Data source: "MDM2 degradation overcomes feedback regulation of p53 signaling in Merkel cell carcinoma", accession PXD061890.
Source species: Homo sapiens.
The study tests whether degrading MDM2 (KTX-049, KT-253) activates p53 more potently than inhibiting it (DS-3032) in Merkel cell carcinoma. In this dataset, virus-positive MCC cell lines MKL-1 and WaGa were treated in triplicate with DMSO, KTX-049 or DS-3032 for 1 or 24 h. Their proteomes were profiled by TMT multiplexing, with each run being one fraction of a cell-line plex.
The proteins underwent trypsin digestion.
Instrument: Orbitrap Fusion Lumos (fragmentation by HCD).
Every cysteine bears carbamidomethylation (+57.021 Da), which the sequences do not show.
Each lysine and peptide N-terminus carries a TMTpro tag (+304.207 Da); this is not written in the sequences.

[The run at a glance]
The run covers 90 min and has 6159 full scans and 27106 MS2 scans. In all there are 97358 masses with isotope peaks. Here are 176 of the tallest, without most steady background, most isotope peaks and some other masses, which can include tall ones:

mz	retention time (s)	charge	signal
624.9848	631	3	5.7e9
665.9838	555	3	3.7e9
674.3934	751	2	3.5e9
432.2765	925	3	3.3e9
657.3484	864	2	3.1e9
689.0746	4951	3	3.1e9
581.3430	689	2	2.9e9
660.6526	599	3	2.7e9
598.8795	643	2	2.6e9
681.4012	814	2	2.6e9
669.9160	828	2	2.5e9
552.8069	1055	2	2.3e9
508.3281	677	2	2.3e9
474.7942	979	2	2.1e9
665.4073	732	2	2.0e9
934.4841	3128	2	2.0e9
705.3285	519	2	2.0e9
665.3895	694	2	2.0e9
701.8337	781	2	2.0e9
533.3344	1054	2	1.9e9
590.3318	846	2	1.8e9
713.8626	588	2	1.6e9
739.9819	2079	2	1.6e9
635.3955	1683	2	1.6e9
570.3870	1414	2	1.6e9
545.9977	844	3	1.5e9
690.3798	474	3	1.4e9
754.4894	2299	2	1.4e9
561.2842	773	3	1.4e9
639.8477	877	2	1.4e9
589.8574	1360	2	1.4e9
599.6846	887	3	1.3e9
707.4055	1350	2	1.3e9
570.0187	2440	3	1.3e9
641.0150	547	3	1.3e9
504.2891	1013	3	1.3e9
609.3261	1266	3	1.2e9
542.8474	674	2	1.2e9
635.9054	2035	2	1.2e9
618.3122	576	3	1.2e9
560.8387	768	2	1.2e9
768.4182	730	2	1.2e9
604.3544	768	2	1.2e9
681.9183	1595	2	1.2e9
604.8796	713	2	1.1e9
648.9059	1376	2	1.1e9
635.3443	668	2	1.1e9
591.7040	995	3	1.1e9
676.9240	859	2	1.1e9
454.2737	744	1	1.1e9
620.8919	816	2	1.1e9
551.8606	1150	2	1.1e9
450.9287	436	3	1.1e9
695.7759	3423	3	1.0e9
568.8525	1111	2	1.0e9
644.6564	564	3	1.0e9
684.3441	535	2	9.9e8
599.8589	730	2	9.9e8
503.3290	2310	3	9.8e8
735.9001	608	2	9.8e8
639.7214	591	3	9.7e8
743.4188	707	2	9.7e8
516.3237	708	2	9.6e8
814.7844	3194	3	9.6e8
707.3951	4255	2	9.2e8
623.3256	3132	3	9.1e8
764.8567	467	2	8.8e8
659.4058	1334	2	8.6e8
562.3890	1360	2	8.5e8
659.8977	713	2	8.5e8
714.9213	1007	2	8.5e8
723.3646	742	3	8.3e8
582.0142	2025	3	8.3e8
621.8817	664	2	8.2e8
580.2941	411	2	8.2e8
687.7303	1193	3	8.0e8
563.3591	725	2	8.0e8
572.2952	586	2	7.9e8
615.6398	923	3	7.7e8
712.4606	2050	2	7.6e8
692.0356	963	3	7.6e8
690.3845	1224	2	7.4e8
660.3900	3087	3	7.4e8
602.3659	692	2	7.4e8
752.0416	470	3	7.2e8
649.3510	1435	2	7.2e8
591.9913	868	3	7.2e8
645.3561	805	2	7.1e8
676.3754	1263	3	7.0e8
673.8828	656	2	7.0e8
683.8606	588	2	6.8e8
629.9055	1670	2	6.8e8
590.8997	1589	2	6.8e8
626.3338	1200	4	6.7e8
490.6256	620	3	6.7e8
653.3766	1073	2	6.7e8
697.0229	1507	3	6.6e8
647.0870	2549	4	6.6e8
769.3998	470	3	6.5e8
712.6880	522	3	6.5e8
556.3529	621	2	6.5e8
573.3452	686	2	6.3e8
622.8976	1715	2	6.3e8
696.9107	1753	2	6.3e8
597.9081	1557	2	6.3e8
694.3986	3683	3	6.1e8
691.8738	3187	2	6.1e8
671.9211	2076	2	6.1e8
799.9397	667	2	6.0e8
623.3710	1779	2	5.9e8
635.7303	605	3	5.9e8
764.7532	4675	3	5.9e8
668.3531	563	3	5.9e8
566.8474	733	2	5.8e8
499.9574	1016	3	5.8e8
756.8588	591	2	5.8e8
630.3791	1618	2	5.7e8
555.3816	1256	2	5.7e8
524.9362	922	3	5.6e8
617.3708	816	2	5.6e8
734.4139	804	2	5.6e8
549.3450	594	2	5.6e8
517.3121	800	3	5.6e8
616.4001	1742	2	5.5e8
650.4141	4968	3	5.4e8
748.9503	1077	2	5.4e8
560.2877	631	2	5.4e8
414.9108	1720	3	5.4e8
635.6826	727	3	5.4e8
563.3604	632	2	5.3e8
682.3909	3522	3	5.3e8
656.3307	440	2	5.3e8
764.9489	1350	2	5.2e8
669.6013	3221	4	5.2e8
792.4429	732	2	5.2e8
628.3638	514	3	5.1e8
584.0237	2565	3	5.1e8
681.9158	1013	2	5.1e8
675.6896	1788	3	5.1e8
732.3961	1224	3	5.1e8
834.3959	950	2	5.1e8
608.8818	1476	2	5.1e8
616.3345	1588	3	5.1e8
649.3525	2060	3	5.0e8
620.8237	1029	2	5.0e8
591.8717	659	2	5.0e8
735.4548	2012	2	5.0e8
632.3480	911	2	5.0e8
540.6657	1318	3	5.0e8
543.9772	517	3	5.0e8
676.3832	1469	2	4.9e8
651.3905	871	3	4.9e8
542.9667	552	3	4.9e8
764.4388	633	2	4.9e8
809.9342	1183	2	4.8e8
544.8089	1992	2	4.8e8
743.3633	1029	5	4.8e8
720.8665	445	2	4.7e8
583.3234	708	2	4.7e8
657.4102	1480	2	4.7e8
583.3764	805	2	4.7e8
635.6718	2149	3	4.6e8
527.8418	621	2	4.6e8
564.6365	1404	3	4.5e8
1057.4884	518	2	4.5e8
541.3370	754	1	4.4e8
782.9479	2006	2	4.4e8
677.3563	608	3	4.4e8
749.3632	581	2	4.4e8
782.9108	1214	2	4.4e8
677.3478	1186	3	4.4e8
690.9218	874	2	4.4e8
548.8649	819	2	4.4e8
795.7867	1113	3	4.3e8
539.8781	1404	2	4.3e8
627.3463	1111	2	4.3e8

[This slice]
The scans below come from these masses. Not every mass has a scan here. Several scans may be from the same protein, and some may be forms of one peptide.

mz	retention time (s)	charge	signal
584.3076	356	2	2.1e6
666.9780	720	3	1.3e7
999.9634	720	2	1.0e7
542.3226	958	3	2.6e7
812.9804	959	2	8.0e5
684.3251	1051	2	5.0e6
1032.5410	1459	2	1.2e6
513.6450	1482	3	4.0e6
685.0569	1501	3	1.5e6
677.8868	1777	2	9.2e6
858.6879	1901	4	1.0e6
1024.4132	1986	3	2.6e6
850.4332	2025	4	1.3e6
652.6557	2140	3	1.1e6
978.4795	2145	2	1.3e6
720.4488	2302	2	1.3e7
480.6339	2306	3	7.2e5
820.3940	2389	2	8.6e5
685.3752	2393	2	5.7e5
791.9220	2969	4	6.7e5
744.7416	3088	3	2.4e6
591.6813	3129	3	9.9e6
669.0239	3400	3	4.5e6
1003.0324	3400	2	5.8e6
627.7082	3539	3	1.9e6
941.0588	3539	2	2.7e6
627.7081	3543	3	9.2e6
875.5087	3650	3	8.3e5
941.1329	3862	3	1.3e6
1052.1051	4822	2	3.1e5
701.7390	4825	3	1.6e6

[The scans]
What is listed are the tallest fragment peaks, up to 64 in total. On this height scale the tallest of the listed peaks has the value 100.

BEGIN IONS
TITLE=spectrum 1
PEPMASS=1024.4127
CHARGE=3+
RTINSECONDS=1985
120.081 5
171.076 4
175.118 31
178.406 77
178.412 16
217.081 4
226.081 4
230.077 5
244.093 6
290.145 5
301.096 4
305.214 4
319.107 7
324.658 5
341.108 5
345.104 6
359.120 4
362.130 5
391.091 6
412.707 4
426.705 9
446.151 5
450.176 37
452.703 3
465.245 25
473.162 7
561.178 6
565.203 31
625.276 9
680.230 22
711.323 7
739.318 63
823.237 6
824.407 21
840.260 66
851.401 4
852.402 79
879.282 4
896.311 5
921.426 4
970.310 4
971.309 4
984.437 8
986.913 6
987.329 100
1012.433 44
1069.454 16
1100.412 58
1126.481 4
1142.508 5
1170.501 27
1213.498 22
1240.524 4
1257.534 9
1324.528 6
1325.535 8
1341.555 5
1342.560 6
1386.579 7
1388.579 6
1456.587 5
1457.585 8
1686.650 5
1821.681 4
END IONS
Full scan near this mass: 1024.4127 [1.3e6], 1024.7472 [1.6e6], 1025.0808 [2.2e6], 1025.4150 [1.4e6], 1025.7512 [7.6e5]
Peaks accounted for:
  175.12 y1 +R
  290.15 y2 +D
  450.18 y3 +C
  565.20 y4 +D
  680.23 y5 +D
  840.26 y6 +C
  987.33 y7 +F
  1100.41 y8 +L
  1213.50 y9 +L
  1341.56 y10 +Q
  1456.59 y11 +D
  465.25 b1 +C
  625.28 b2 +C
  739.32 b3 +N
  852.40 b4 +I
  1012.43 b5 +C
  1069.45 b6 +G
  1170.50 b7 +T
  1257.53 b8 +S
  1386.58 b9 +E
  217.08 y3-NH3^2+
  823.24 y6-NH3
  970.31 y7-NH3
  1324.53 y10-NH3
  711.32 a3
  824.41 a4
  984.44 a5
  1142.51 a7
  226.08 int. EN-H2O
  230.08 int. ND
  244.09 int. EN
  301.10 int. CGT-H2O
  319.11 int. CGT
  341.11 int. END-H2O
  345.10 int. NDD
  359.12 int. END
  391.09 int. CDD
  446.15 int. SEND
  473.16 int. NDDQ
  120.08 imm(F)
  305.21 intact tag
  971.31 y7-NH3 isotope
  1325.54 y10-NH3 isotope
  1342.56 y10 isotope
  1457.59 y11 isotope
Leading candidate: CCNICGTSENDDQLLFCDDCDR
Posterior probability: 99%
Other possibilities: nothing close

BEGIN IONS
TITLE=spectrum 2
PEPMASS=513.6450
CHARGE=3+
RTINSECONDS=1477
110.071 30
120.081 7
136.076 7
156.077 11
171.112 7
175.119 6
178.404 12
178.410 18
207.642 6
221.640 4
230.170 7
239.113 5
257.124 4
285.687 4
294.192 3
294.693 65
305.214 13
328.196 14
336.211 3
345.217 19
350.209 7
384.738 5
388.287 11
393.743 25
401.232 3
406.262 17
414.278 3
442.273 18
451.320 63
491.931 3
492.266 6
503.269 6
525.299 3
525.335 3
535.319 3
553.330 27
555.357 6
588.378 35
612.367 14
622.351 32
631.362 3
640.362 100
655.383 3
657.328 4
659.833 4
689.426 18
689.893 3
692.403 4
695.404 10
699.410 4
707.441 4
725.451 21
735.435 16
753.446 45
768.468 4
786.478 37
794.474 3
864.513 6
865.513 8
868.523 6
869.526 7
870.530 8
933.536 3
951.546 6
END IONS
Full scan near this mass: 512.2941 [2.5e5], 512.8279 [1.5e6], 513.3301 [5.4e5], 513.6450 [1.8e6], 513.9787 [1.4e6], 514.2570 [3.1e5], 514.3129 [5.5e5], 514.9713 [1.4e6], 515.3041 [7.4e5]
Peaks accounted for:
  451.32 y1 +K
  588.38 y2 +H
  294.69 y2^2+
  689.43 y3 +T
  345.22 y3^2+
  786.48 y4 +P
  393.74 y4^2+
  406.26 b1 +T
  553.33 b2 +F
  640.36 b3 +S
  753.45 b4 +I
  951.55 b6 +PT
  336.21 y3-H2O^2+
  768.47 y4-H2O
  384.74 y4-H2O^2+
  535.32 b2-H2O
  622.35 b3-H2O
  735.44 b4-H2O
  933.54 b6-H2O
  525.34 a2
  612.37 a3
  725.45 a4
  239.11 int. TH
  110.07 imm(H)
  120.08 imm(F)
  305.21 intact tag
Leading candidate: TFSIPTHK
Posterior probability: 99%
Other possibilities: nothing close

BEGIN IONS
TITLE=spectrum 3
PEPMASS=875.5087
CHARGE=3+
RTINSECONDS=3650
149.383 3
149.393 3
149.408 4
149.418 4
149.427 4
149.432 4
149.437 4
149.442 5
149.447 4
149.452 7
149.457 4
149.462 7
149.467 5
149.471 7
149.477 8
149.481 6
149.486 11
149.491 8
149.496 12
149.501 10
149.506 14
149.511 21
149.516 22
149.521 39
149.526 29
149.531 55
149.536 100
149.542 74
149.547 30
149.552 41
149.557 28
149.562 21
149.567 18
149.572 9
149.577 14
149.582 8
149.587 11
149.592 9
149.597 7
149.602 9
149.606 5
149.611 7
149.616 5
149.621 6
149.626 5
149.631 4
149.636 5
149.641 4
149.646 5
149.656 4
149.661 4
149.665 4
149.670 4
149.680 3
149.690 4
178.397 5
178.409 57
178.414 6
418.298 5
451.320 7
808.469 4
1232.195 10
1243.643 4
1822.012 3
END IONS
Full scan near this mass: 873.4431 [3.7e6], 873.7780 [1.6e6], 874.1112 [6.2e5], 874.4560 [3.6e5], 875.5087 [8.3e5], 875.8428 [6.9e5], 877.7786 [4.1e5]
Peaks accounted for: none made
Leading candidate: no confident match

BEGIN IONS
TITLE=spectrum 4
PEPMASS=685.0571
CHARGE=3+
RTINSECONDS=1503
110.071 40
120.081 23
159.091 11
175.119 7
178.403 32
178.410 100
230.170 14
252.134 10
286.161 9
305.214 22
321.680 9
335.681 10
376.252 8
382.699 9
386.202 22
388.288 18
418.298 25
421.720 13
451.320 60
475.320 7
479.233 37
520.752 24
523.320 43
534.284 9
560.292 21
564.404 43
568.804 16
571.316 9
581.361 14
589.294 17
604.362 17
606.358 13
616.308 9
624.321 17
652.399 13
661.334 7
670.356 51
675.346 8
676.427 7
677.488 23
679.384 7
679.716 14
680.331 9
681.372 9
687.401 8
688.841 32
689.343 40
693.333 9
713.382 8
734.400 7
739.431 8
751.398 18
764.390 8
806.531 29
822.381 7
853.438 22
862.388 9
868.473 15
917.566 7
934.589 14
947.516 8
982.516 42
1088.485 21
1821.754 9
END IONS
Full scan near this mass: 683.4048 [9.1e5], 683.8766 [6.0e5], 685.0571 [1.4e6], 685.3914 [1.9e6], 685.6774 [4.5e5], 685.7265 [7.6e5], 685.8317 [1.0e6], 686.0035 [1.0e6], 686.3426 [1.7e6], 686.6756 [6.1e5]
Peaks accounted for:
  451.32 y1 +K
  564.40 y2 +L
  677.49 y3 +I
  806.53 y4 +E
  934.59 y5 +Q
  418.30 b1 +L
  581.36 b2 +Y
  652.40 b3 +A
  739.43 b4 +S
  868.47 b5 +E
  982.52 b6 +N
  560.29 b7^2+ +H
  624.32 b8^2+ +Q
  688.84 b9^2+ +E
  917.57 y5-NH3
  680.33 b9-NH3^2+
  679.38 precursor-NH3^3+
  110.07 imm(H)
  305.21 intact tag
  679.72 precursor-NH3^3+ isotope
  689.34 b9^2+ isotope
Leading candidate: LYASENHQEILK
Posterior probability: 99%
Other possibilities: nothing close

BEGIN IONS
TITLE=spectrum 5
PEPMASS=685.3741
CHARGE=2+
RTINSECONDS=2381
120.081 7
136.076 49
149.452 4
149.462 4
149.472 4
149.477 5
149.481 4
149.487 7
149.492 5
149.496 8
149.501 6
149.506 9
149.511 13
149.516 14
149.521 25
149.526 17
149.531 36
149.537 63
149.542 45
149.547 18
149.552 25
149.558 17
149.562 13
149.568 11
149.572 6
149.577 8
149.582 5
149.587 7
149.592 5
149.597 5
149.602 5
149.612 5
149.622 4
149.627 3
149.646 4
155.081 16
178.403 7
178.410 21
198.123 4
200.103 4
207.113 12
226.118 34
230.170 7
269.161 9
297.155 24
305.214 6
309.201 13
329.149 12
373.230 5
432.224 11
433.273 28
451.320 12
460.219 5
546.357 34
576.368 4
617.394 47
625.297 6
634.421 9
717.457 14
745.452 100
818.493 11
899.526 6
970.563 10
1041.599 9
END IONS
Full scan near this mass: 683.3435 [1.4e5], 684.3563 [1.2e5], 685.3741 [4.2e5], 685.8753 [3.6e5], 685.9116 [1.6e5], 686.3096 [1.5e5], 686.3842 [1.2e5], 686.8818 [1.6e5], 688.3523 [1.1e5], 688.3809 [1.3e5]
Peaks accounted for:
  329.15 y2 +YF
  625.30 y6
  433.27 b1 +Q
  546.36 b2 +I
  617.39 b3 +A
  745.45 b4 +Q
  899.53 b6 +PG
  970.56 b7 +A
  1041.60 b8 +A
  717.46 a4
  200.10 int. GAA
  226.12 int. PGA
  297.16 int. AQP
  460.22 int. PGAAY
  120.08 imm(F)
  136.08 imm(Y)
  305.21 intact tag
Leading candidate: QIAQPGAAYF
Posterior probability: 99%
Other possibilities: nothing close

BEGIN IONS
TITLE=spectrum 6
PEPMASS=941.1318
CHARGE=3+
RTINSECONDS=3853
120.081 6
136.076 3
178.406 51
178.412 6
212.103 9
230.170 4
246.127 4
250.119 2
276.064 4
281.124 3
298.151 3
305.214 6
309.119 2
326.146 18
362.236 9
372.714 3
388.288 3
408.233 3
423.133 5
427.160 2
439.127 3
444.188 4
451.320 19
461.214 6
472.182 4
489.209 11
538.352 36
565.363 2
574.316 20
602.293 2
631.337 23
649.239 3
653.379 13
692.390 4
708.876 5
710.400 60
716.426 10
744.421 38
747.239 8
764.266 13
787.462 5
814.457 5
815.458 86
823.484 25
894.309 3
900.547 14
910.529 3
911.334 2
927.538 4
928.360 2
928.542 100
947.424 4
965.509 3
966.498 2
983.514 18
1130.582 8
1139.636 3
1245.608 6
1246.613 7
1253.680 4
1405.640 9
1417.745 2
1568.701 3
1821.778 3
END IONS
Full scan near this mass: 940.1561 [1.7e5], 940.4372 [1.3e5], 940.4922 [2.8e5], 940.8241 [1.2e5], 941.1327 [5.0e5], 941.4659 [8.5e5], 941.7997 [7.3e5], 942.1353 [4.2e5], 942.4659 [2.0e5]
Peaks accounted for:
  451.32 y1 +K
  538.35 y2 +S
  653.38 y3 +D
  710.40 y4 +G
  823.48 y5 +L
  983.51 y6 +C
  1130.58 y7 +F
  1245.61 y8 +D
  1405.64 y9 +C
  1568.70 y10 +Y
  947.42 y13^2+ +PNN
  362.24 b1 +G
  574.32 b3 +PD
  631.34 b4 +G
  744.42 b5 +L
  815.46 b6 +A
  928.54 b7 +L
  1139.64 b9 +PN
  1253.68 b10 +N
  692.39 y4-H2O
  965.51 y6-H2O
  910.53 b7-H2O
  716.43 a5
  787.46 a6
  900.55 a7
  212.10 int. PN
  276.06 int. CD
  326.15 int. PNN
  423.13 int. CDF
  439.13 int. YCD
  489.21 int. PNNY
  649.24 int. PNNYC
  764.27 int. PNNYCD
  120.08 imm(F)
  136.08 imm(Y)
  305.21 intact tag
  1246.61 y8 isotope
Leading candidate: GPDGLALPNNYCDFCLGDSK
Posterior probability: 99%
Other possibilities: nothing close

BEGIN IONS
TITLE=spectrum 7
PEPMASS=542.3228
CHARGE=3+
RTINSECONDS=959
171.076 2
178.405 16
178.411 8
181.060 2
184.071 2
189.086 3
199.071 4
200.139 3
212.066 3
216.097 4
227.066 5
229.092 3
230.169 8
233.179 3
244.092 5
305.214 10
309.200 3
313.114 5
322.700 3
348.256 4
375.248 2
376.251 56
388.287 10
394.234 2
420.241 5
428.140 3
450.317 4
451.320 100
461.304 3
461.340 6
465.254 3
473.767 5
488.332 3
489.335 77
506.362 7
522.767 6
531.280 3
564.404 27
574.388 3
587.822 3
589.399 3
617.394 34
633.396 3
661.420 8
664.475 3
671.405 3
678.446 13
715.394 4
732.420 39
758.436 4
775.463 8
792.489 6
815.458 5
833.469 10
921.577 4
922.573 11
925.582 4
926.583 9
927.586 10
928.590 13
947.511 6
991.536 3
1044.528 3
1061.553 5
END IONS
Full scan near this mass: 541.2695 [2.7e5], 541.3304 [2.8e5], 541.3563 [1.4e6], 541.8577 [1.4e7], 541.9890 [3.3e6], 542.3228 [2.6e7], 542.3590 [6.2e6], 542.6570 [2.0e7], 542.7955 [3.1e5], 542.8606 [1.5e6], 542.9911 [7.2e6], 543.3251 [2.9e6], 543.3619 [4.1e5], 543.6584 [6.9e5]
Peaks accounted for:
  451.32 y1 +K
  564.40 y2 +L
  678.45 y3 +N
  792.49 y4 +N
  376.25 b1 +A
  489.34 b2 +I
  617.39 b3 +Q
  732.42 b4 +D
  833.47 b5 +T
  947.51 b6 +N
  1061.55 b7 +N
  661.42 y3-NH3
  775.46 y4-NH3
  991.54 y6-NH3
  715.39 b4-NH3
  815.46 b5-H2O
  1044.53 b7-NH3
  348.26 a1
  461.34 a2
  589.40 a3
  216.10 int. TN
  229.09 int. NN
  244.09 int. QD
  305.21 intact tag
Leading candidate: AIQDTNNLK
Posterior probability: 99%
Other possibilities: nothing close

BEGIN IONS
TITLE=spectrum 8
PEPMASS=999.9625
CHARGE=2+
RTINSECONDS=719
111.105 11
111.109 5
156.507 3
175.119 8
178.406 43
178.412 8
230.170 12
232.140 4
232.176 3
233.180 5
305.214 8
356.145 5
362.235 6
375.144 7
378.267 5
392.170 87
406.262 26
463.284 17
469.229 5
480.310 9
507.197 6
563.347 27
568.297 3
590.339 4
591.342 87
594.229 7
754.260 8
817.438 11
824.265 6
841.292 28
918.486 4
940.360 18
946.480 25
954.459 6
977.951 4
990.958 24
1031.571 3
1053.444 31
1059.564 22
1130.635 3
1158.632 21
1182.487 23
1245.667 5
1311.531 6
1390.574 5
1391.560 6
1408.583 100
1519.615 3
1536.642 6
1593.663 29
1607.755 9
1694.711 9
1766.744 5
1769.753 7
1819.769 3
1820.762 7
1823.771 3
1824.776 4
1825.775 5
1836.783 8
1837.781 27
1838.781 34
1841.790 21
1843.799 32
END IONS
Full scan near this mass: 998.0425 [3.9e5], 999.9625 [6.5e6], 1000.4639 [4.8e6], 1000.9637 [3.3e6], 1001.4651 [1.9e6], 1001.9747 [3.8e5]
Peaks accounted for:
  175.12 y1 +R
  232.14 y2 +G
  392.17 y3 +C
  507.20 y4 +D
  594.23 y5 +S
  754.26 y6 +C
  841.29 y7 +S
  940.36 y8 +V
  1053.44 y9 +L
  1182.49 y10 +E
  1311.53 y11 +E
  1408.58 y12 +P
  1536.64 y13 +Q
  1593.66 y14 +G
  406.26 b1 +T
  463.28 b2 +G
  591.34 b3 +Q
  817.44 b5 +PE
  946.48 b6 +E
  1059.56 b7 +L
  1158.63 b8 +V
  1245.67 b9 +S
  1607.76 b12 +CSD
  375.14 y3-NH3
  824.27 y7-NH3
  1390.57 y12-H2O
  1391.56 y12-NH3
  1519.62 y13-NH3
  378.27 a1
  563.35 a3
  918.49 a6
  1031.57 a7
  1130.64 a8
  990.96 precursor-H2O^2+
  356.15 int. PEE
  469.23 int. PEEL
  568.30 int. PEELV
  305.21 intact tag
Leading candidate: TGQPEELVSCSDCGR
Posterior probability: 99%
Other possibilities: nothing close

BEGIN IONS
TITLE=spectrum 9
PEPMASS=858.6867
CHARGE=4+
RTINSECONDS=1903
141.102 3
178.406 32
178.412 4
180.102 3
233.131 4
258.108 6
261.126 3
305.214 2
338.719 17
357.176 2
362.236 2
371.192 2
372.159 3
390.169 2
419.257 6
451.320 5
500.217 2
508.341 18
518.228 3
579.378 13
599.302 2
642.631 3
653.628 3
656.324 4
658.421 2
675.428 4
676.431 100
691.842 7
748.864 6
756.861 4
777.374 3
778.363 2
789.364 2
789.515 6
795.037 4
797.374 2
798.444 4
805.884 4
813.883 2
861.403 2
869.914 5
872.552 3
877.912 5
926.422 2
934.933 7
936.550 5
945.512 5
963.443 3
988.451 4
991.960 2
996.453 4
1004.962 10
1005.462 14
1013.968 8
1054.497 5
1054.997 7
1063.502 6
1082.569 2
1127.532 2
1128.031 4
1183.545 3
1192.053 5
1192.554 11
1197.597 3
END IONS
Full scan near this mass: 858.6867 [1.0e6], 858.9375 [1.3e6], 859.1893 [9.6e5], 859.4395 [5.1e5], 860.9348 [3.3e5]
Peaks accounted for: none made
Leading candidate: no peptide assigned

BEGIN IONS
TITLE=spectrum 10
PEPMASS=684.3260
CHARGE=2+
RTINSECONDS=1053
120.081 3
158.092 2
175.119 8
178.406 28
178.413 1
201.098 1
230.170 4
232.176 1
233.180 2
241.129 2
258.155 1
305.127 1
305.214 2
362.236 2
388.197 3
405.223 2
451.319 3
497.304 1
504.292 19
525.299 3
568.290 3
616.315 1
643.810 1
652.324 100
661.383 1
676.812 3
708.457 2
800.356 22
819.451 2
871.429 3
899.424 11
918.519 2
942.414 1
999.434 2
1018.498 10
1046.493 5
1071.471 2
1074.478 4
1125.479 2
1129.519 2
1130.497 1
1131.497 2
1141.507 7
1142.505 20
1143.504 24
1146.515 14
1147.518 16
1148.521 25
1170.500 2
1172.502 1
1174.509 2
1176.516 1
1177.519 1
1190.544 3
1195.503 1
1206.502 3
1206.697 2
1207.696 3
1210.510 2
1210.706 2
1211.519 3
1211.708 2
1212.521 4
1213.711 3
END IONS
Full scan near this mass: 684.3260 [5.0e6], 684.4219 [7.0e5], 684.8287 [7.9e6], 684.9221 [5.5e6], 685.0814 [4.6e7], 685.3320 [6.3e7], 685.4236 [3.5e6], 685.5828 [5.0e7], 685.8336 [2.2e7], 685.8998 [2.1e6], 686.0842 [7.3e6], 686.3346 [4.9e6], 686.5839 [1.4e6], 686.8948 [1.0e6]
Peaks accounted for:
  175.12 y1 +R
  568.29 y4 +VFM[+15.9949]
  362.24 b1 +G
  525.30 b2 +Y
  800.36 b4 +CD
  899.42 b5 +V
  1046.49 b6 +F
  158.09 y1-NH3
  258.16 y2-CH4SO
  305.13 y2-NH3
  405.22 y3-CH4SO
  504.29 y4-CH4SO
  942.41 y7-CH4SO
  497.30 a2
  871.43 a5
  1018.50 a6
  652.32 precursor-CH4SO^2+
  120.08 imm(F)
  305.21 intact tag
Leading candidate: GYCDVFM[+15.9949]R
Posterior probability: 99%
Other possibilities: nothing close
Likely co-fragmented peptide: NLESAVK (2+, m/z 684.92): y1 451.32, b3 661.38, y4 708.46, b5 819.45, b6 918.52

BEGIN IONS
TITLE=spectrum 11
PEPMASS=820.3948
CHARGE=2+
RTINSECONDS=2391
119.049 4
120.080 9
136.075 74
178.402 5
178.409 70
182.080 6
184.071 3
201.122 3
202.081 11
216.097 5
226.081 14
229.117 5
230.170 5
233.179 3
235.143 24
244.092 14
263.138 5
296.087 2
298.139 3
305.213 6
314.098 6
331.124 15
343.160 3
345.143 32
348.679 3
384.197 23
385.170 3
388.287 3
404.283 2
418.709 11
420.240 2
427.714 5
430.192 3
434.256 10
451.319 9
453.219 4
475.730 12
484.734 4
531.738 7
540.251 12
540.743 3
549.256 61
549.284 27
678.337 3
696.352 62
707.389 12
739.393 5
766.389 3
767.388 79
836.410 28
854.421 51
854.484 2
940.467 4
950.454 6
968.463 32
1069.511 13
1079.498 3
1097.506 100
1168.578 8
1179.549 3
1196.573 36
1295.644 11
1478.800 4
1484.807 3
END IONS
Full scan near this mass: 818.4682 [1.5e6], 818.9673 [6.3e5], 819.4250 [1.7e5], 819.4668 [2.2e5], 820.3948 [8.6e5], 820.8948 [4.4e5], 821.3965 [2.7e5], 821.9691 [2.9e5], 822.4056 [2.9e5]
Peaks accounted for:
  182.08 y1 +Y
  345.14 y2 +Y
  434.26 b1 +E
  549.28 b2 +D
  696.35 b3 +F
  767.39 b4 +A
  854.42 b5 +S
  968.46 b6 +N
  1097.51 b7 +E
  1196.57 b8 +V
  1295.64 b9 +V
  678.34 b3-H2O
  836.41 b5-H2O
  950.45 b6-H2O
  1079.50 b7-H2O
  1179.55 b8-NH3
  739.39 a4
  940.47 a6
  1069.51 a7
  1168.58 a8
  184.07 int. SN-H2O
  201.12 int. EV-CO
  202.08 int. SN
  216.10 int. NE-CO
  226.08 int. NE-H2O
  229.12 int. EV
  235.14 int. VY-CO
  244.09 int. NE
  263.14 int. VY
  331.12 int. SNE
  343.16 int. NEV
  430.19 int. SNEV
  120.08 imm(F)
  136.08 imm(Y)
  305.21 intact tag
Leading candidate: EDFASNEVVYY
Posterior probability: 99%
Other possibilities: nothing close

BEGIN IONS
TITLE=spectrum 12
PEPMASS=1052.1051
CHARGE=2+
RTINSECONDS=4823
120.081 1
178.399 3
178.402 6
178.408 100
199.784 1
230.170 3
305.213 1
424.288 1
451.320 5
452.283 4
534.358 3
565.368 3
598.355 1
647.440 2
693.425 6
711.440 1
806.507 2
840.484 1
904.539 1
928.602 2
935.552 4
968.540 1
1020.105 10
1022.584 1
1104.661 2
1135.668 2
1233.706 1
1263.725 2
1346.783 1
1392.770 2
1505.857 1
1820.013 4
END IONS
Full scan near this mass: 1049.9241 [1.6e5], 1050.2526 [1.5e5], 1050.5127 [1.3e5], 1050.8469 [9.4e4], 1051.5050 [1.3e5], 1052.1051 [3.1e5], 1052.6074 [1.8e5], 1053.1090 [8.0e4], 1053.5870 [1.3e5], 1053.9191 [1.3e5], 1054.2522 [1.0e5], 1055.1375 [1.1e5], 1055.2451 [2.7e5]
Peaks accounted for:
  451.32 y1 +K
  598.36 y2 +M[+15.9949]
  711.44 y3 +L
  840.48 y4 +E
  968.54 y5 +Q
  452.28 b1 +F
  565.37 b2 +L
  693.43 b3 +Q
  806.51 b4 +L
  935.55 b5 +E
  1022.58 b6 +S
  1135.67 b7 +L
  1263.73 b8 +Q
  1392.77 b9 +E
  1505.86 b10 +L
  534.36 y2-CH4SO
  647.44 y3-CH4SO
  904.54 y5-CH4SO
  1104.66 y7-CH4SO
  1233.71 y8-CH4SO
  1346.78 y9-CH4SO
  424.29 a1
  1020.11 precursor-CH4SO^2+
  120.08 imm(F)
  305.21 intact tag
Leading candidate: FLQLESLQELM[+15.9949]K
Posterior probability: 99%
Other possibilities: nothing close

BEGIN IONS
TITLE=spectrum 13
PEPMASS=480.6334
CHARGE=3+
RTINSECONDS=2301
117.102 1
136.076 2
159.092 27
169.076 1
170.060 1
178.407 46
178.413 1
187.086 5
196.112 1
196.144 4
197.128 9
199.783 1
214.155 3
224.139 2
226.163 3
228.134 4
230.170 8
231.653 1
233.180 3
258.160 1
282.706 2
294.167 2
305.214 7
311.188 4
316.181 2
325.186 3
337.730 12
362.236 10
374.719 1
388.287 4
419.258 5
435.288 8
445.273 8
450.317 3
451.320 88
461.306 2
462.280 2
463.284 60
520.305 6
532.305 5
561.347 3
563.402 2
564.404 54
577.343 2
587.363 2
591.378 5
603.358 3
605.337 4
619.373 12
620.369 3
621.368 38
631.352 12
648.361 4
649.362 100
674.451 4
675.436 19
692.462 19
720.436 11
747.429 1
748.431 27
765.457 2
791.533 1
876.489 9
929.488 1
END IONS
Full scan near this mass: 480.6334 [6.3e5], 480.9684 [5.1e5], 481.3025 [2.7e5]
Peaks accounted for:
  451.32 y1 +K
  226.16 y1^2+
  564.40 y2 +L
  282.71 y2^2+
  692.46 y3 +Q
  791.53 y4 +V
  362.24 b1 +G
  463.28 b2 +T
  649.36 b3 +W
  748.43 b4 +V
  876.49 b5 +Q
  674.45 y3-H2O
  675.44 y3-NH3
  445.27 b2-H2O
  631.35 b3-H2O
  435.29 a2
  621.37 a3
  720.44 a4
  228.13 int. VQ
  159.09 imm(W)
  305.21 intact tag
Leading candidate: GTWVQLK
Posterior probability: 99%
Other possibilities: nothing close

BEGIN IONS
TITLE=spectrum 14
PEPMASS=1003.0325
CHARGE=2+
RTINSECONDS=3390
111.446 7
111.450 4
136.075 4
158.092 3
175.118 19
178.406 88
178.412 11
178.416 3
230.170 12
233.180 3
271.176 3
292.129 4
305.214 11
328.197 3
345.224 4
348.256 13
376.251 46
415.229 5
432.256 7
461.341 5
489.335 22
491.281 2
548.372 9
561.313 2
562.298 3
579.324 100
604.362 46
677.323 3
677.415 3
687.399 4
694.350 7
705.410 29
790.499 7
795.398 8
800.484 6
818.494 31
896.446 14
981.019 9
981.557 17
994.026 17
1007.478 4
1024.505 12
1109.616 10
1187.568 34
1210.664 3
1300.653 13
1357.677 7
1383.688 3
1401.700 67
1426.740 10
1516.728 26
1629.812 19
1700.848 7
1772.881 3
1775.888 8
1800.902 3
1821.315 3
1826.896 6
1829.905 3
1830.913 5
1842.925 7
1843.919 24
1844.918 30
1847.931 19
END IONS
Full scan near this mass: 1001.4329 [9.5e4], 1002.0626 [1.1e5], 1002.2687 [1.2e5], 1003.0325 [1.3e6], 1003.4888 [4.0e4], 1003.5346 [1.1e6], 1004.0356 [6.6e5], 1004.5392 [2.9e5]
Peaks accounted for:
  175.12 y1 +R
  345.22 y3 +GI
  432.26 y4 +S
  579.32 y5 +F
  694.35 y6 +D
  795.40 y7 +T
  896.45 y8 +T
  1024.51 y9 +Q
  1187.57 y10 +Y
  1300.65 y11 +I
  1401.70 y12 +T
  1516.73 y13 +D
  1629.81 y14 +I
  376.25 b1 +A
  489.34 b2 +I
  604.36 b3 +D
  705.41 b4 +T
  818.49 b5 +I
  981.56 b6 +Y
  1109.62 b7 +Q
  1210.66 b8 +T
  1426.74 b10 +TD
  158.09 y1-NH3
  271.18 y2-NH3
  328.20 y3-NH3
  415.23 y4-NH3
  561.31 y5-H2O
  562.30 y5-NH3
  677.32 y6-NH3
  1007.48 y9-NH3
  1383.69 y12-H2O
  687.40 b4-H2O
  800.48 b5-H2O
  348.26 a1
  461.34 a2
  677.42 a4
  790.50 a5
  994.03 precursor-H2O^2+
  292.13 int. YQ
  136.08 imm(Y)
  305.21 intact tag
Leading candidate: AIDTIYQTTDFSGIR
Posterior probability: 99%
Other possibilities: nothing close

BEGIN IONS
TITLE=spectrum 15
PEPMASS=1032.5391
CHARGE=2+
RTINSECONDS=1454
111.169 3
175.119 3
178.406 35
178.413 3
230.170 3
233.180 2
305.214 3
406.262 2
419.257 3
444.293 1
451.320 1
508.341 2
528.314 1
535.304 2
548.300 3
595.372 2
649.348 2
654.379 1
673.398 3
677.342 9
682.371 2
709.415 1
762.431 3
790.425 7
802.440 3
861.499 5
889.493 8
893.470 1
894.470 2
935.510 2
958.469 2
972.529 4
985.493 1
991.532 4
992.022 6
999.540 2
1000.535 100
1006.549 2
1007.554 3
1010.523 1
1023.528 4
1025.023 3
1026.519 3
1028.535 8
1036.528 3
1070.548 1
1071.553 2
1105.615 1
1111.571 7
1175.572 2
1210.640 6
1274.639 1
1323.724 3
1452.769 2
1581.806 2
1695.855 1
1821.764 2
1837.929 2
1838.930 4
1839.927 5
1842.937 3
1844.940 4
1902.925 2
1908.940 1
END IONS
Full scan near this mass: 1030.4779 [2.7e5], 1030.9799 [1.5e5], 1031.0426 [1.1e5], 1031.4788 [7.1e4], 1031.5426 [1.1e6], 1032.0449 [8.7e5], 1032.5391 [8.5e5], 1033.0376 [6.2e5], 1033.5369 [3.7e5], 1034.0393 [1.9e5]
Peaks accounted for:
  175.12 y1 +R
  444.29 y4 +GLV
  673.40 y6 +QT
  802.44 y7 +E
  1028.54 y9 +PE
  1175.57 y10 +M[+15.9949]
  1274.64 y11 +V
  419.26 b1 +N
  548.30 b2 +E
  677.34 b3 +E
  790.43 b4 +I
  889.49 b5 +V
  1036.53 b6 +M[+15.9949]
  528.31 y5-NH3
  1010.52 y9-H2O
  1111.57 y10-CH4SO
  1210.64 y11-CH4SO
  1323.72 y12-CH4SO
  1452.77 y13-CH4SO
  1581.81 y14-CH4SO
  972.53 b6-CH4SO
  649.35 a3
  762.43 a4
  861.50 a5
  1000.54 precursor-CH4SO^2+
  1023.53 precursor-H2O^2+
  305.21 intact tag
Leading candidate: NEEIVM[+15.9949]PEEQTGLVR
Posterior probability: 99%
Other possibilities: nothing close

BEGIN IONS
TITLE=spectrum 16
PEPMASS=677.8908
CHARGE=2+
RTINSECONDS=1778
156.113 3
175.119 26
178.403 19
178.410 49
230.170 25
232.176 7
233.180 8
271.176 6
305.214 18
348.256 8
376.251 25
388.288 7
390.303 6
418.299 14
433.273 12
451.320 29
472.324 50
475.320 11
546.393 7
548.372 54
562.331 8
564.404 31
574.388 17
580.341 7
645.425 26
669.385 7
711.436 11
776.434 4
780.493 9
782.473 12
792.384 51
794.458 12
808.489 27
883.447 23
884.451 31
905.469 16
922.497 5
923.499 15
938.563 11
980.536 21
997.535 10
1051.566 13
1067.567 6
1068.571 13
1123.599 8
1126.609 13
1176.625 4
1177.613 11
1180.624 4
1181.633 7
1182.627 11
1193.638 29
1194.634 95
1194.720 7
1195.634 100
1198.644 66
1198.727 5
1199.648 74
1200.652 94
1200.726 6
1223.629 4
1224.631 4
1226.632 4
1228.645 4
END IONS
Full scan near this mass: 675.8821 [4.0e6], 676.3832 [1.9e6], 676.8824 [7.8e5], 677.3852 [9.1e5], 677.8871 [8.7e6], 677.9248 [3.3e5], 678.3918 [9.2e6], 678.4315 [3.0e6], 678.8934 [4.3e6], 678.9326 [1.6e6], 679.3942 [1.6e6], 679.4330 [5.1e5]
Peaks accounted for:
  175.12 y1 +R
  472.32 y4 +IAL
  922.50 y8
  433.27 b1 +Q
  580.34 b2 +F
  883.45 b5 +TSD
  1067.57 b7 +IA
  271.18 y2-NH3
  905.47 y8-NH3
  562.33 b2-H2O
  305.21 intact tag
Leading candidate: QFTSDIALR
Posterior probability: 90%
Other possibilities: nothing close

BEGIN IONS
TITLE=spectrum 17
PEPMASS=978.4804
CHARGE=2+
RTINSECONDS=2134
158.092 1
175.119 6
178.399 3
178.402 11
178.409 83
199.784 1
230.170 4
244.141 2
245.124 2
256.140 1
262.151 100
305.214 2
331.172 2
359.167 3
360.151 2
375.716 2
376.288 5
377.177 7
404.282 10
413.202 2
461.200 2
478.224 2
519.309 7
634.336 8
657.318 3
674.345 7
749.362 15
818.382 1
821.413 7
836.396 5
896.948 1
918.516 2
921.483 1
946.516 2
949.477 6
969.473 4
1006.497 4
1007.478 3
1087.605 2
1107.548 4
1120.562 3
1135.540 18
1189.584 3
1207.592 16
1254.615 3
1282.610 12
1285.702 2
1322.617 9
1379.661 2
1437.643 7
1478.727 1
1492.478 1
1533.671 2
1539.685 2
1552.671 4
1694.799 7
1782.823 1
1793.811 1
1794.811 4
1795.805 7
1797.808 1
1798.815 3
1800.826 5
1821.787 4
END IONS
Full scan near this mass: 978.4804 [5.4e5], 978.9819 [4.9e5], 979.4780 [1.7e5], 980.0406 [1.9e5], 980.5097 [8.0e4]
Peaks accounted for:
  175.12 y1 +R
  262.15 y2 +S
  377.18 y3 +N[+0.9840]
  478.22 y4 +T
  674.35 y6 +PV
  821.41 y7 +F
  1007.48 y9 +GE
  1120.56 y10 +L
  1207.59 y11 +S
  1322.62 y12 +D
  1437.64 y13 +D
  1552.67 y14 +D
  404.28 b1 +V
  519.31 b2 +D
  634.34 b3 +D
  749.36 b4 +D
  836.40 b5 +S
  949.48 b6 +L
  1006.50 b7 +G
  1135.54 b8 +E
  1282.61 b9 +F
  1379.66 b10 +P
  1478.73 b11 +V
  1694.80 b13 +TN[+0.9840]
  158.09 y1-NH3
  244.14 y2-H2O
  245.12 y2-NH3
  359.17 y3-H2O
  360.15 y3-NH3
  461.20 y4-NH3
  657.32 y6-NH3
  1189.58 y11-H2O
  818.38 b5-H2O
  376.29 a1
  921.48 a6
  1107.55 a8
  1254.62 a9
  969.47 precursor-H2O^2+
  413.20 int. PVTN[+0.9840]
  305.21 intact tag
Leading candidate: VDDDSLGEFPVTN[+0.9840]SR
Posterior probability: 99%
Other possibilities: nothing close

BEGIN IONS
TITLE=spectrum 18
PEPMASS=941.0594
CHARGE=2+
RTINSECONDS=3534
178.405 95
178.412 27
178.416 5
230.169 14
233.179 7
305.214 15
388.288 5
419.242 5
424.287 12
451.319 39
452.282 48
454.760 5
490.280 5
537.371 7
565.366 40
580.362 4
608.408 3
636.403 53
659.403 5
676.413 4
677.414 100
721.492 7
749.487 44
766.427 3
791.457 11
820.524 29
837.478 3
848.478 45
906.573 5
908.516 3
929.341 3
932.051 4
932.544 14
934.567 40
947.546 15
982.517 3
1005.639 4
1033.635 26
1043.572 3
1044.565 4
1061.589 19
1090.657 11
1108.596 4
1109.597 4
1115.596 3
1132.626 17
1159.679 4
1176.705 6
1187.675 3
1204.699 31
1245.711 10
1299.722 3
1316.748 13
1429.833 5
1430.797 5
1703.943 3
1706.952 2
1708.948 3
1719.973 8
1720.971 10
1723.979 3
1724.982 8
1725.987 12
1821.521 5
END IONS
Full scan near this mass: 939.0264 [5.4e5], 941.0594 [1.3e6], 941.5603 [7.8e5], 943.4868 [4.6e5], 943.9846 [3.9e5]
Peaks accounted for:
  451.32 y1 +K
  580.36 y2 +E
  677.41 y3 +P
  791.46 y4 +N
  848.48 y5 +G
  947.55 y6 +V
  1061.59 y7 +N
  1132.63 y8 +A
  1245.71 y9 +L
  1316.75 y10 +A
  1429.83 y11 +I
  452.28 b1 +F
  565.37 b2 +I
  636.40 b3 +A
  749.49 b4 +L
  820.52 b5 +A
  934.57 b6 +N
  1033.64 b7 +V
  1090.66 b8 +G
  1204.70 b9 +N
  1430.80 b11 +PE
  659.40 y3-H2O
  1043.57 y7-H2O
  1044.57 y7-NH3
  1115.60 y8-NH3
  1299.72 y10-NH3
  1187.68 b9-NH3
  424.29 a1
  537.37 a2
  608.41 a3
  721.49 a4
  906.57 a6
  1005.64 a7
  1176.71 a9
  932.05 precursor-H2O^2+
  932.54 precursor-NH3^2+
  305.21 intact tag
Leading candidate: FIALANVGNPEK
Posterior probability: 99%
Other possibilities: nothing close

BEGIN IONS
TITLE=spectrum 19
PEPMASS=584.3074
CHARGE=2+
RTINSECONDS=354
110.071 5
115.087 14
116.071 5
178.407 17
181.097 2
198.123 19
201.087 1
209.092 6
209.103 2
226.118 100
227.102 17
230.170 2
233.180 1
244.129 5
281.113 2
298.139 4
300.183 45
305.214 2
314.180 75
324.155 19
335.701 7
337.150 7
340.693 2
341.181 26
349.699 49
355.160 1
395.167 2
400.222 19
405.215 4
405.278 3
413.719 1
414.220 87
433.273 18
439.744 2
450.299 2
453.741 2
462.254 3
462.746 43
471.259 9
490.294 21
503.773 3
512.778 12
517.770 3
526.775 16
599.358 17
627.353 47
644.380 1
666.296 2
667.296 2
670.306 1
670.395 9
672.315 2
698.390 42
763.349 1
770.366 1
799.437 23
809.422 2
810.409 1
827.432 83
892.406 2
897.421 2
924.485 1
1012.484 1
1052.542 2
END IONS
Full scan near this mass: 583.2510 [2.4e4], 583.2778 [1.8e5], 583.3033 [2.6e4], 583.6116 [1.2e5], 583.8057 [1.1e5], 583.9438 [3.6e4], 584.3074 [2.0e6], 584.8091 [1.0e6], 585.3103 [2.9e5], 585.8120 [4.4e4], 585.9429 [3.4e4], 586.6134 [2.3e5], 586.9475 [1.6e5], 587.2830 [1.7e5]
Peaks accounted for:
  116.07 y1 +P
  244.13 y2 +Q
  341.18 y3 +P
  433.27 b1 +Q
  490.29 b2 +G
  627.35 b3 +H
  698.39 b4 +A
  349.70 b4^2+
  827.43 b5 +E
  414.22 b5^2+
  924.49 b6 +P
  462.75 b6^2+
  1052.54 b7 +Q
  526.78 b7^2+
  226.12 y2-H2O
  227.10 y2-NH3
  324.16 y3-NH3
  340.69 b4-H2O^2+
  809.42 b5-H2O
  810.41 b5-NH3
  405.22 b5-H2O^2+
  453.74 b6-H2O^2+
  517.77 b7-H2O^2+
  405.28 a1
  599.36 a3
  670.40 a4
  799.44 a5
  201.09 int. AE
  209.10 int. HA
  298.14 int. AEP
  337.15 int. EPQ-H2O
  355.16 int. EPQ
  395.17 int. GHAE
  110.07 imm(H)
  305.21 intact tag
Leading candidate: QGHAEPQP
Posterior probability: 99%
Other possibilities: nothing close

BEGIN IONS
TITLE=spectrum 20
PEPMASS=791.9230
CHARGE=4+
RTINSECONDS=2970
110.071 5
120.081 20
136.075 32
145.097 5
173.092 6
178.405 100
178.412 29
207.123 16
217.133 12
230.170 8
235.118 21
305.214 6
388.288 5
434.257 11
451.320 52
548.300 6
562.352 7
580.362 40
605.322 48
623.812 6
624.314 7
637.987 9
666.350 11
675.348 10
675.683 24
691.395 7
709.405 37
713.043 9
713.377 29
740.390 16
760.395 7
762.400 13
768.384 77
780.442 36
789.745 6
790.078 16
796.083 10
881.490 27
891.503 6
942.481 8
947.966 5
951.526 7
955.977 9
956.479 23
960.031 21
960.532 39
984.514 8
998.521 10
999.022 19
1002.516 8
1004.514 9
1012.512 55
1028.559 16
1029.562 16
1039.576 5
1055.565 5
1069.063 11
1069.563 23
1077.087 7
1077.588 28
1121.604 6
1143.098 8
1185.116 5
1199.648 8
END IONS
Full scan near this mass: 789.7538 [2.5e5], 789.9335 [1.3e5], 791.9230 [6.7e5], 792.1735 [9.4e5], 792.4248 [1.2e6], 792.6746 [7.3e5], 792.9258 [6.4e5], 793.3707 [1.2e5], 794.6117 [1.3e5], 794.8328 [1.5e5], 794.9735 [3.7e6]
Peaks accounted for:
  451.32 y1 +K
  580.36 y2 +E
  709.41 y3 +E
  780.44 y4 +A
  881.49 y5 +T
  1028.56 y6 +F
  960.03 y15^2+
  1077.09 y17^2+ +PH
  434.26 b1 +E
  548.30 b2 +N
  605.32 b3 +G
  768.38 b4 +Y
  1012.51 b6 +PF
  623.81 b8^2+ +PH
  955.98 b15^2+
  675.35 b16^3+ +I
  1069.06 b17^2+ +I
  713.04 b17^3+
  562.35 y2-H2O
  691.40 y3-H2O
  951.53 y15-NH3^2+
  740.39 a4
  984.51 a6
  1055.57 precursor^3+
  145.10 int. TA-CO
  173.09 int. TA
  207.12 int. PH-CO
  235.12 int. PH
  110.07 imm(H)
  120.08 imm(F)
  136.08 imm(Y)
  305.21 intact tag
  624.31 b8^2+ isotope
  675.68 b16^3+ isotope
  960.53 y15^2+ isotope
  1029.56 y6 isotope
  1069.56 b17^2+ isotope
Leading candidate: ENGYPFPHPERPGGAIIFTAEEK
Posterior probability: 99%
Other possibilities: nothing close

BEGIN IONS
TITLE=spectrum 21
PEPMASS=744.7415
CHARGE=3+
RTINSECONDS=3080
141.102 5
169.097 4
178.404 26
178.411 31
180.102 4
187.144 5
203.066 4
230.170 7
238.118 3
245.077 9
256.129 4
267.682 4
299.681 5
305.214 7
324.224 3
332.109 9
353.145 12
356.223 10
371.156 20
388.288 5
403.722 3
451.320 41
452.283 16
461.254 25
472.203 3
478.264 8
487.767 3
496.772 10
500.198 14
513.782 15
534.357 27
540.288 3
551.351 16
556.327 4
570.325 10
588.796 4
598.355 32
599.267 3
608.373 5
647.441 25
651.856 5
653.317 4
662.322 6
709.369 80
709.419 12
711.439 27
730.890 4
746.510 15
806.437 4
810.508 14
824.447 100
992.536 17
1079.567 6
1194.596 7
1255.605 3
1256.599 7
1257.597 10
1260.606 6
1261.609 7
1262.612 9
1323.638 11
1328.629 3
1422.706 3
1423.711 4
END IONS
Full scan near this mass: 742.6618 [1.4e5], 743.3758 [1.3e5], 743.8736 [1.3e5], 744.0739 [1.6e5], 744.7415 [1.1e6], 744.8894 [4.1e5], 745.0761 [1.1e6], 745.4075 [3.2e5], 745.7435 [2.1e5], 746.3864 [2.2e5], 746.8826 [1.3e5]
Peaks accounted for:
  451.32 y1 +K
  598.36 y2 +M[+15.9949]
  299.68 y2^2+
  711.44 y3 +L
  356.22 y3^2+
  810.51 y4 +V
  452.28 b1 +F
  551.35 b2 +V
  608.37 b3 +G
  709.42 b4 +T
  824.45 b5 +D
  992.54 b7 +PA
  1079.57 b8 +S
  1194.60 b9 +D
  1323.64 b10 +E
  1422.71 b11 +V
  534.36 y2-CH4SO
  267.68 y2-CH4SO^2+
  647.44 y3-CH4SO
  324.22 y3-CH4SO^2+
  746.51 y4-CH4SO
  806.44 b5-H2O
  141.10 int. PA-CO
  169.10 int. PA
  203.07 int. SD
  238.12 int. PAS-H2O
  245.08 int. DE
  256.13 int. PAS
  332.11 int. SDE
  371.16 int. GTDP
  500.20 int. PASDE
  599.27 int. PASDEV
  305.21 intact tag
  1423.71 b11 isotope
Leading candidate: FVGTDPASDEVVLM[+15.9949]K
Posterior probability: 99%
Other possibilities: nothing close

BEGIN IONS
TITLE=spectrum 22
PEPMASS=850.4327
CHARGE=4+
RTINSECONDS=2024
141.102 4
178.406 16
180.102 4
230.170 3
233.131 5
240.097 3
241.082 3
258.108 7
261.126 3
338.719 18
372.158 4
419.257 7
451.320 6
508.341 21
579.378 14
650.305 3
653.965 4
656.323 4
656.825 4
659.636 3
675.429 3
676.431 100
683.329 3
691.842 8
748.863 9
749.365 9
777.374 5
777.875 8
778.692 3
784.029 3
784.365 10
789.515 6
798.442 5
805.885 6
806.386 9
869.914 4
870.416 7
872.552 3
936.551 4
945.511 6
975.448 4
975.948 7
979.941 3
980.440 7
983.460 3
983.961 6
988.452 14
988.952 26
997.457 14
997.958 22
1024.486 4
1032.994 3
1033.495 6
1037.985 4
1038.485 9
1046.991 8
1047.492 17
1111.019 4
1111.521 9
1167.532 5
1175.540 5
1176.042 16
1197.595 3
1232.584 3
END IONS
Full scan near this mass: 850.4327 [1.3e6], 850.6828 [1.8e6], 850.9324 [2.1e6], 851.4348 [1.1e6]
Peaks accounted for:
  451.32 y1 +K
  508.34 y2 +G
  579.38 y3 +A
  676.43 y4 +P
  338.72 y4^2+
  789.52 y5 +I
  936.55 y6 +M[+15.9949]
  419.26 b2 +GG
  798.44 b6
  945.51 b7 +F
  1197.60 b9 +HD
  656.32 b10^2+ +N
  691.84 b11^2+ +A
  748.86 b12^2+ +N
  777.37 b13^2+ +G
  805.89 b14^2+ +G
  869.91 b15^2+ +Q
  997.46 b18^2+ +N[-17.0265]GT
  1046.99 b19^2+ +V
  1111.02 b20^2+ +Q
  1175.54 b21^2+ +E
  872.55 y6-CH4SO
  683.33 b11-NH3^2+
  988.45 b18-H2O^2+
  988.95 b18-NH3^2+
  1037.99 b19-H2O^2+
  1038.49 b19-NH3^2+
  233.13 int. IM[+15.9949]-CO
  240.10 int. QE-H2O
  258.11 int. QE
  261.13 int. IM[+15.9949]
  656.83 b10^2+ isotope
  749.37 b12^2+ isotope
  777.88 b13^2+ isotope
  806.39 b14^2+ isotope
  870.42 b15^2+ isotope
  997.96 b18^2+ isotope
  1047.49 b19^2+ isotope
  1111.52 b20^2+ isotope
Leading candidate: GGPPGQFHDNANGGQN[-17.0265]GTVQEIM[+15.9949]IPAGK
Posterior probability: 70%
Other possibilities: anything else (30%)

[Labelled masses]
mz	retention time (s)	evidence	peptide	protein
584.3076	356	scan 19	QGHAEPQP	ACOT7
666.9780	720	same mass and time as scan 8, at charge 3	TGQPEELVSCSDCGR	DPF2
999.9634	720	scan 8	TGQPEELVSCSDCGR	DPF2
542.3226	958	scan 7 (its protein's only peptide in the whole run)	AIQDTNNLK	C17orf75 (rests on one peptide)
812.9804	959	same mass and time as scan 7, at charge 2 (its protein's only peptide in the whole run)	AIQDTNNLK	C17orf75 (rests on one peptide)
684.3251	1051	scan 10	GYCDVFM[+15.9949]R	ADAM10
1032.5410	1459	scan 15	NEEIVM[+15.9949]PEEQTGLVR	GBF1
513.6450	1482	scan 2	TFSIPTHK	KHSRP
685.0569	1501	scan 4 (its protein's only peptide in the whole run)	LYASENHQEILK	SCUBE1 (or a close relative) (rests on one peptide)
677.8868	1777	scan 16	QFTSDIALR	ZYG11B
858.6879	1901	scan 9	unlabelled	-
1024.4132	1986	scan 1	CCNICGTSENDDQLLFCDDCDR	DPF2
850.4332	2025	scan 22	GGPPGQFHDNANGGQN[-17.0265]GTVQEIM[+15.9949]IPAGK (uncertain)	KHSRP, if the peptide is right
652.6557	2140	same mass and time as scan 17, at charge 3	VDDDSLGEFPVTN[+0.9840]SR	DPF2
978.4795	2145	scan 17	VDDDSLGEFPVTN[+0.9840]SR	DPF2
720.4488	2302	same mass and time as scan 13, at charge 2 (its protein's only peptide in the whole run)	GTWVQLK	RPL21 (rests on one peptide)
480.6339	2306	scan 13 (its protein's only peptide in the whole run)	GTWVQLK	RPL21 (rests on one peptide)
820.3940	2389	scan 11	EDFASNEVVYY	CACNA2D1
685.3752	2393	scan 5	QIAQPGAAYF	CWF19L1
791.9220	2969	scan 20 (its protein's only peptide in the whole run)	ENGYPFPHPERPGGAIIFTAEEK	REXO1 (rests on one peptide)
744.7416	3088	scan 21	FVGTDPASDEVVLM[+15.9949]K	GBF1
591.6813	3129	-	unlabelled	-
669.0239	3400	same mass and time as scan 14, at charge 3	AIDTIYQTTDFSGIR	ADAM10
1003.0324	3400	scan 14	AIDTIYQTTDFSGIR	ADAM10
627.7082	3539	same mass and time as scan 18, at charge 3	FIALANVGNPEK	CWF19L1
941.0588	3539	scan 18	FIALANVGNPEK	CWF19L1
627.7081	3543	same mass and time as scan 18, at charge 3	FIALANVGNPEK	CWF19L1
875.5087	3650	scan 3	unlabelled	-
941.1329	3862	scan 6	GPDGLALPNNYCDFCLGDSK	DPF2
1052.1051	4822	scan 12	FLQLESLQELM[+15.9949]K	GBF1
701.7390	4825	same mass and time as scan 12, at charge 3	FLQLESLQELM[+15.9949]K	GBF1

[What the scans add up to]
- Scans 1, 6, 8 and 17: 4 peptides of Zinc finger protein ubi-d4 (DPF2, Q92785). These scans cover residues 138-152, 262-281, 286-300 and 329-350 of its 391 residues.
- Scans 5 and 18: 2 peptides of CWF19-like protein 1 (CWF19L1, Q69YN2). These scans cover residues 223-234 and 458-467 of its 538 residues.
- Scans 10 and 14: 2 peptides of Disintegrin and metalloproteinase domain-containing protein 10 (ADAM10, O14672). These scans cover residues 252-266 and 637-644 of its 748 residues.
- Scans 12, 15 and 21: 3 peptides of Golgi-specific brefeldin A-resistance guanine nucleotide exchange factor 1 (GBF1, Q92538). These scans cover residues 121-135, 882-896 and 1126-1137 of its 1860 residues.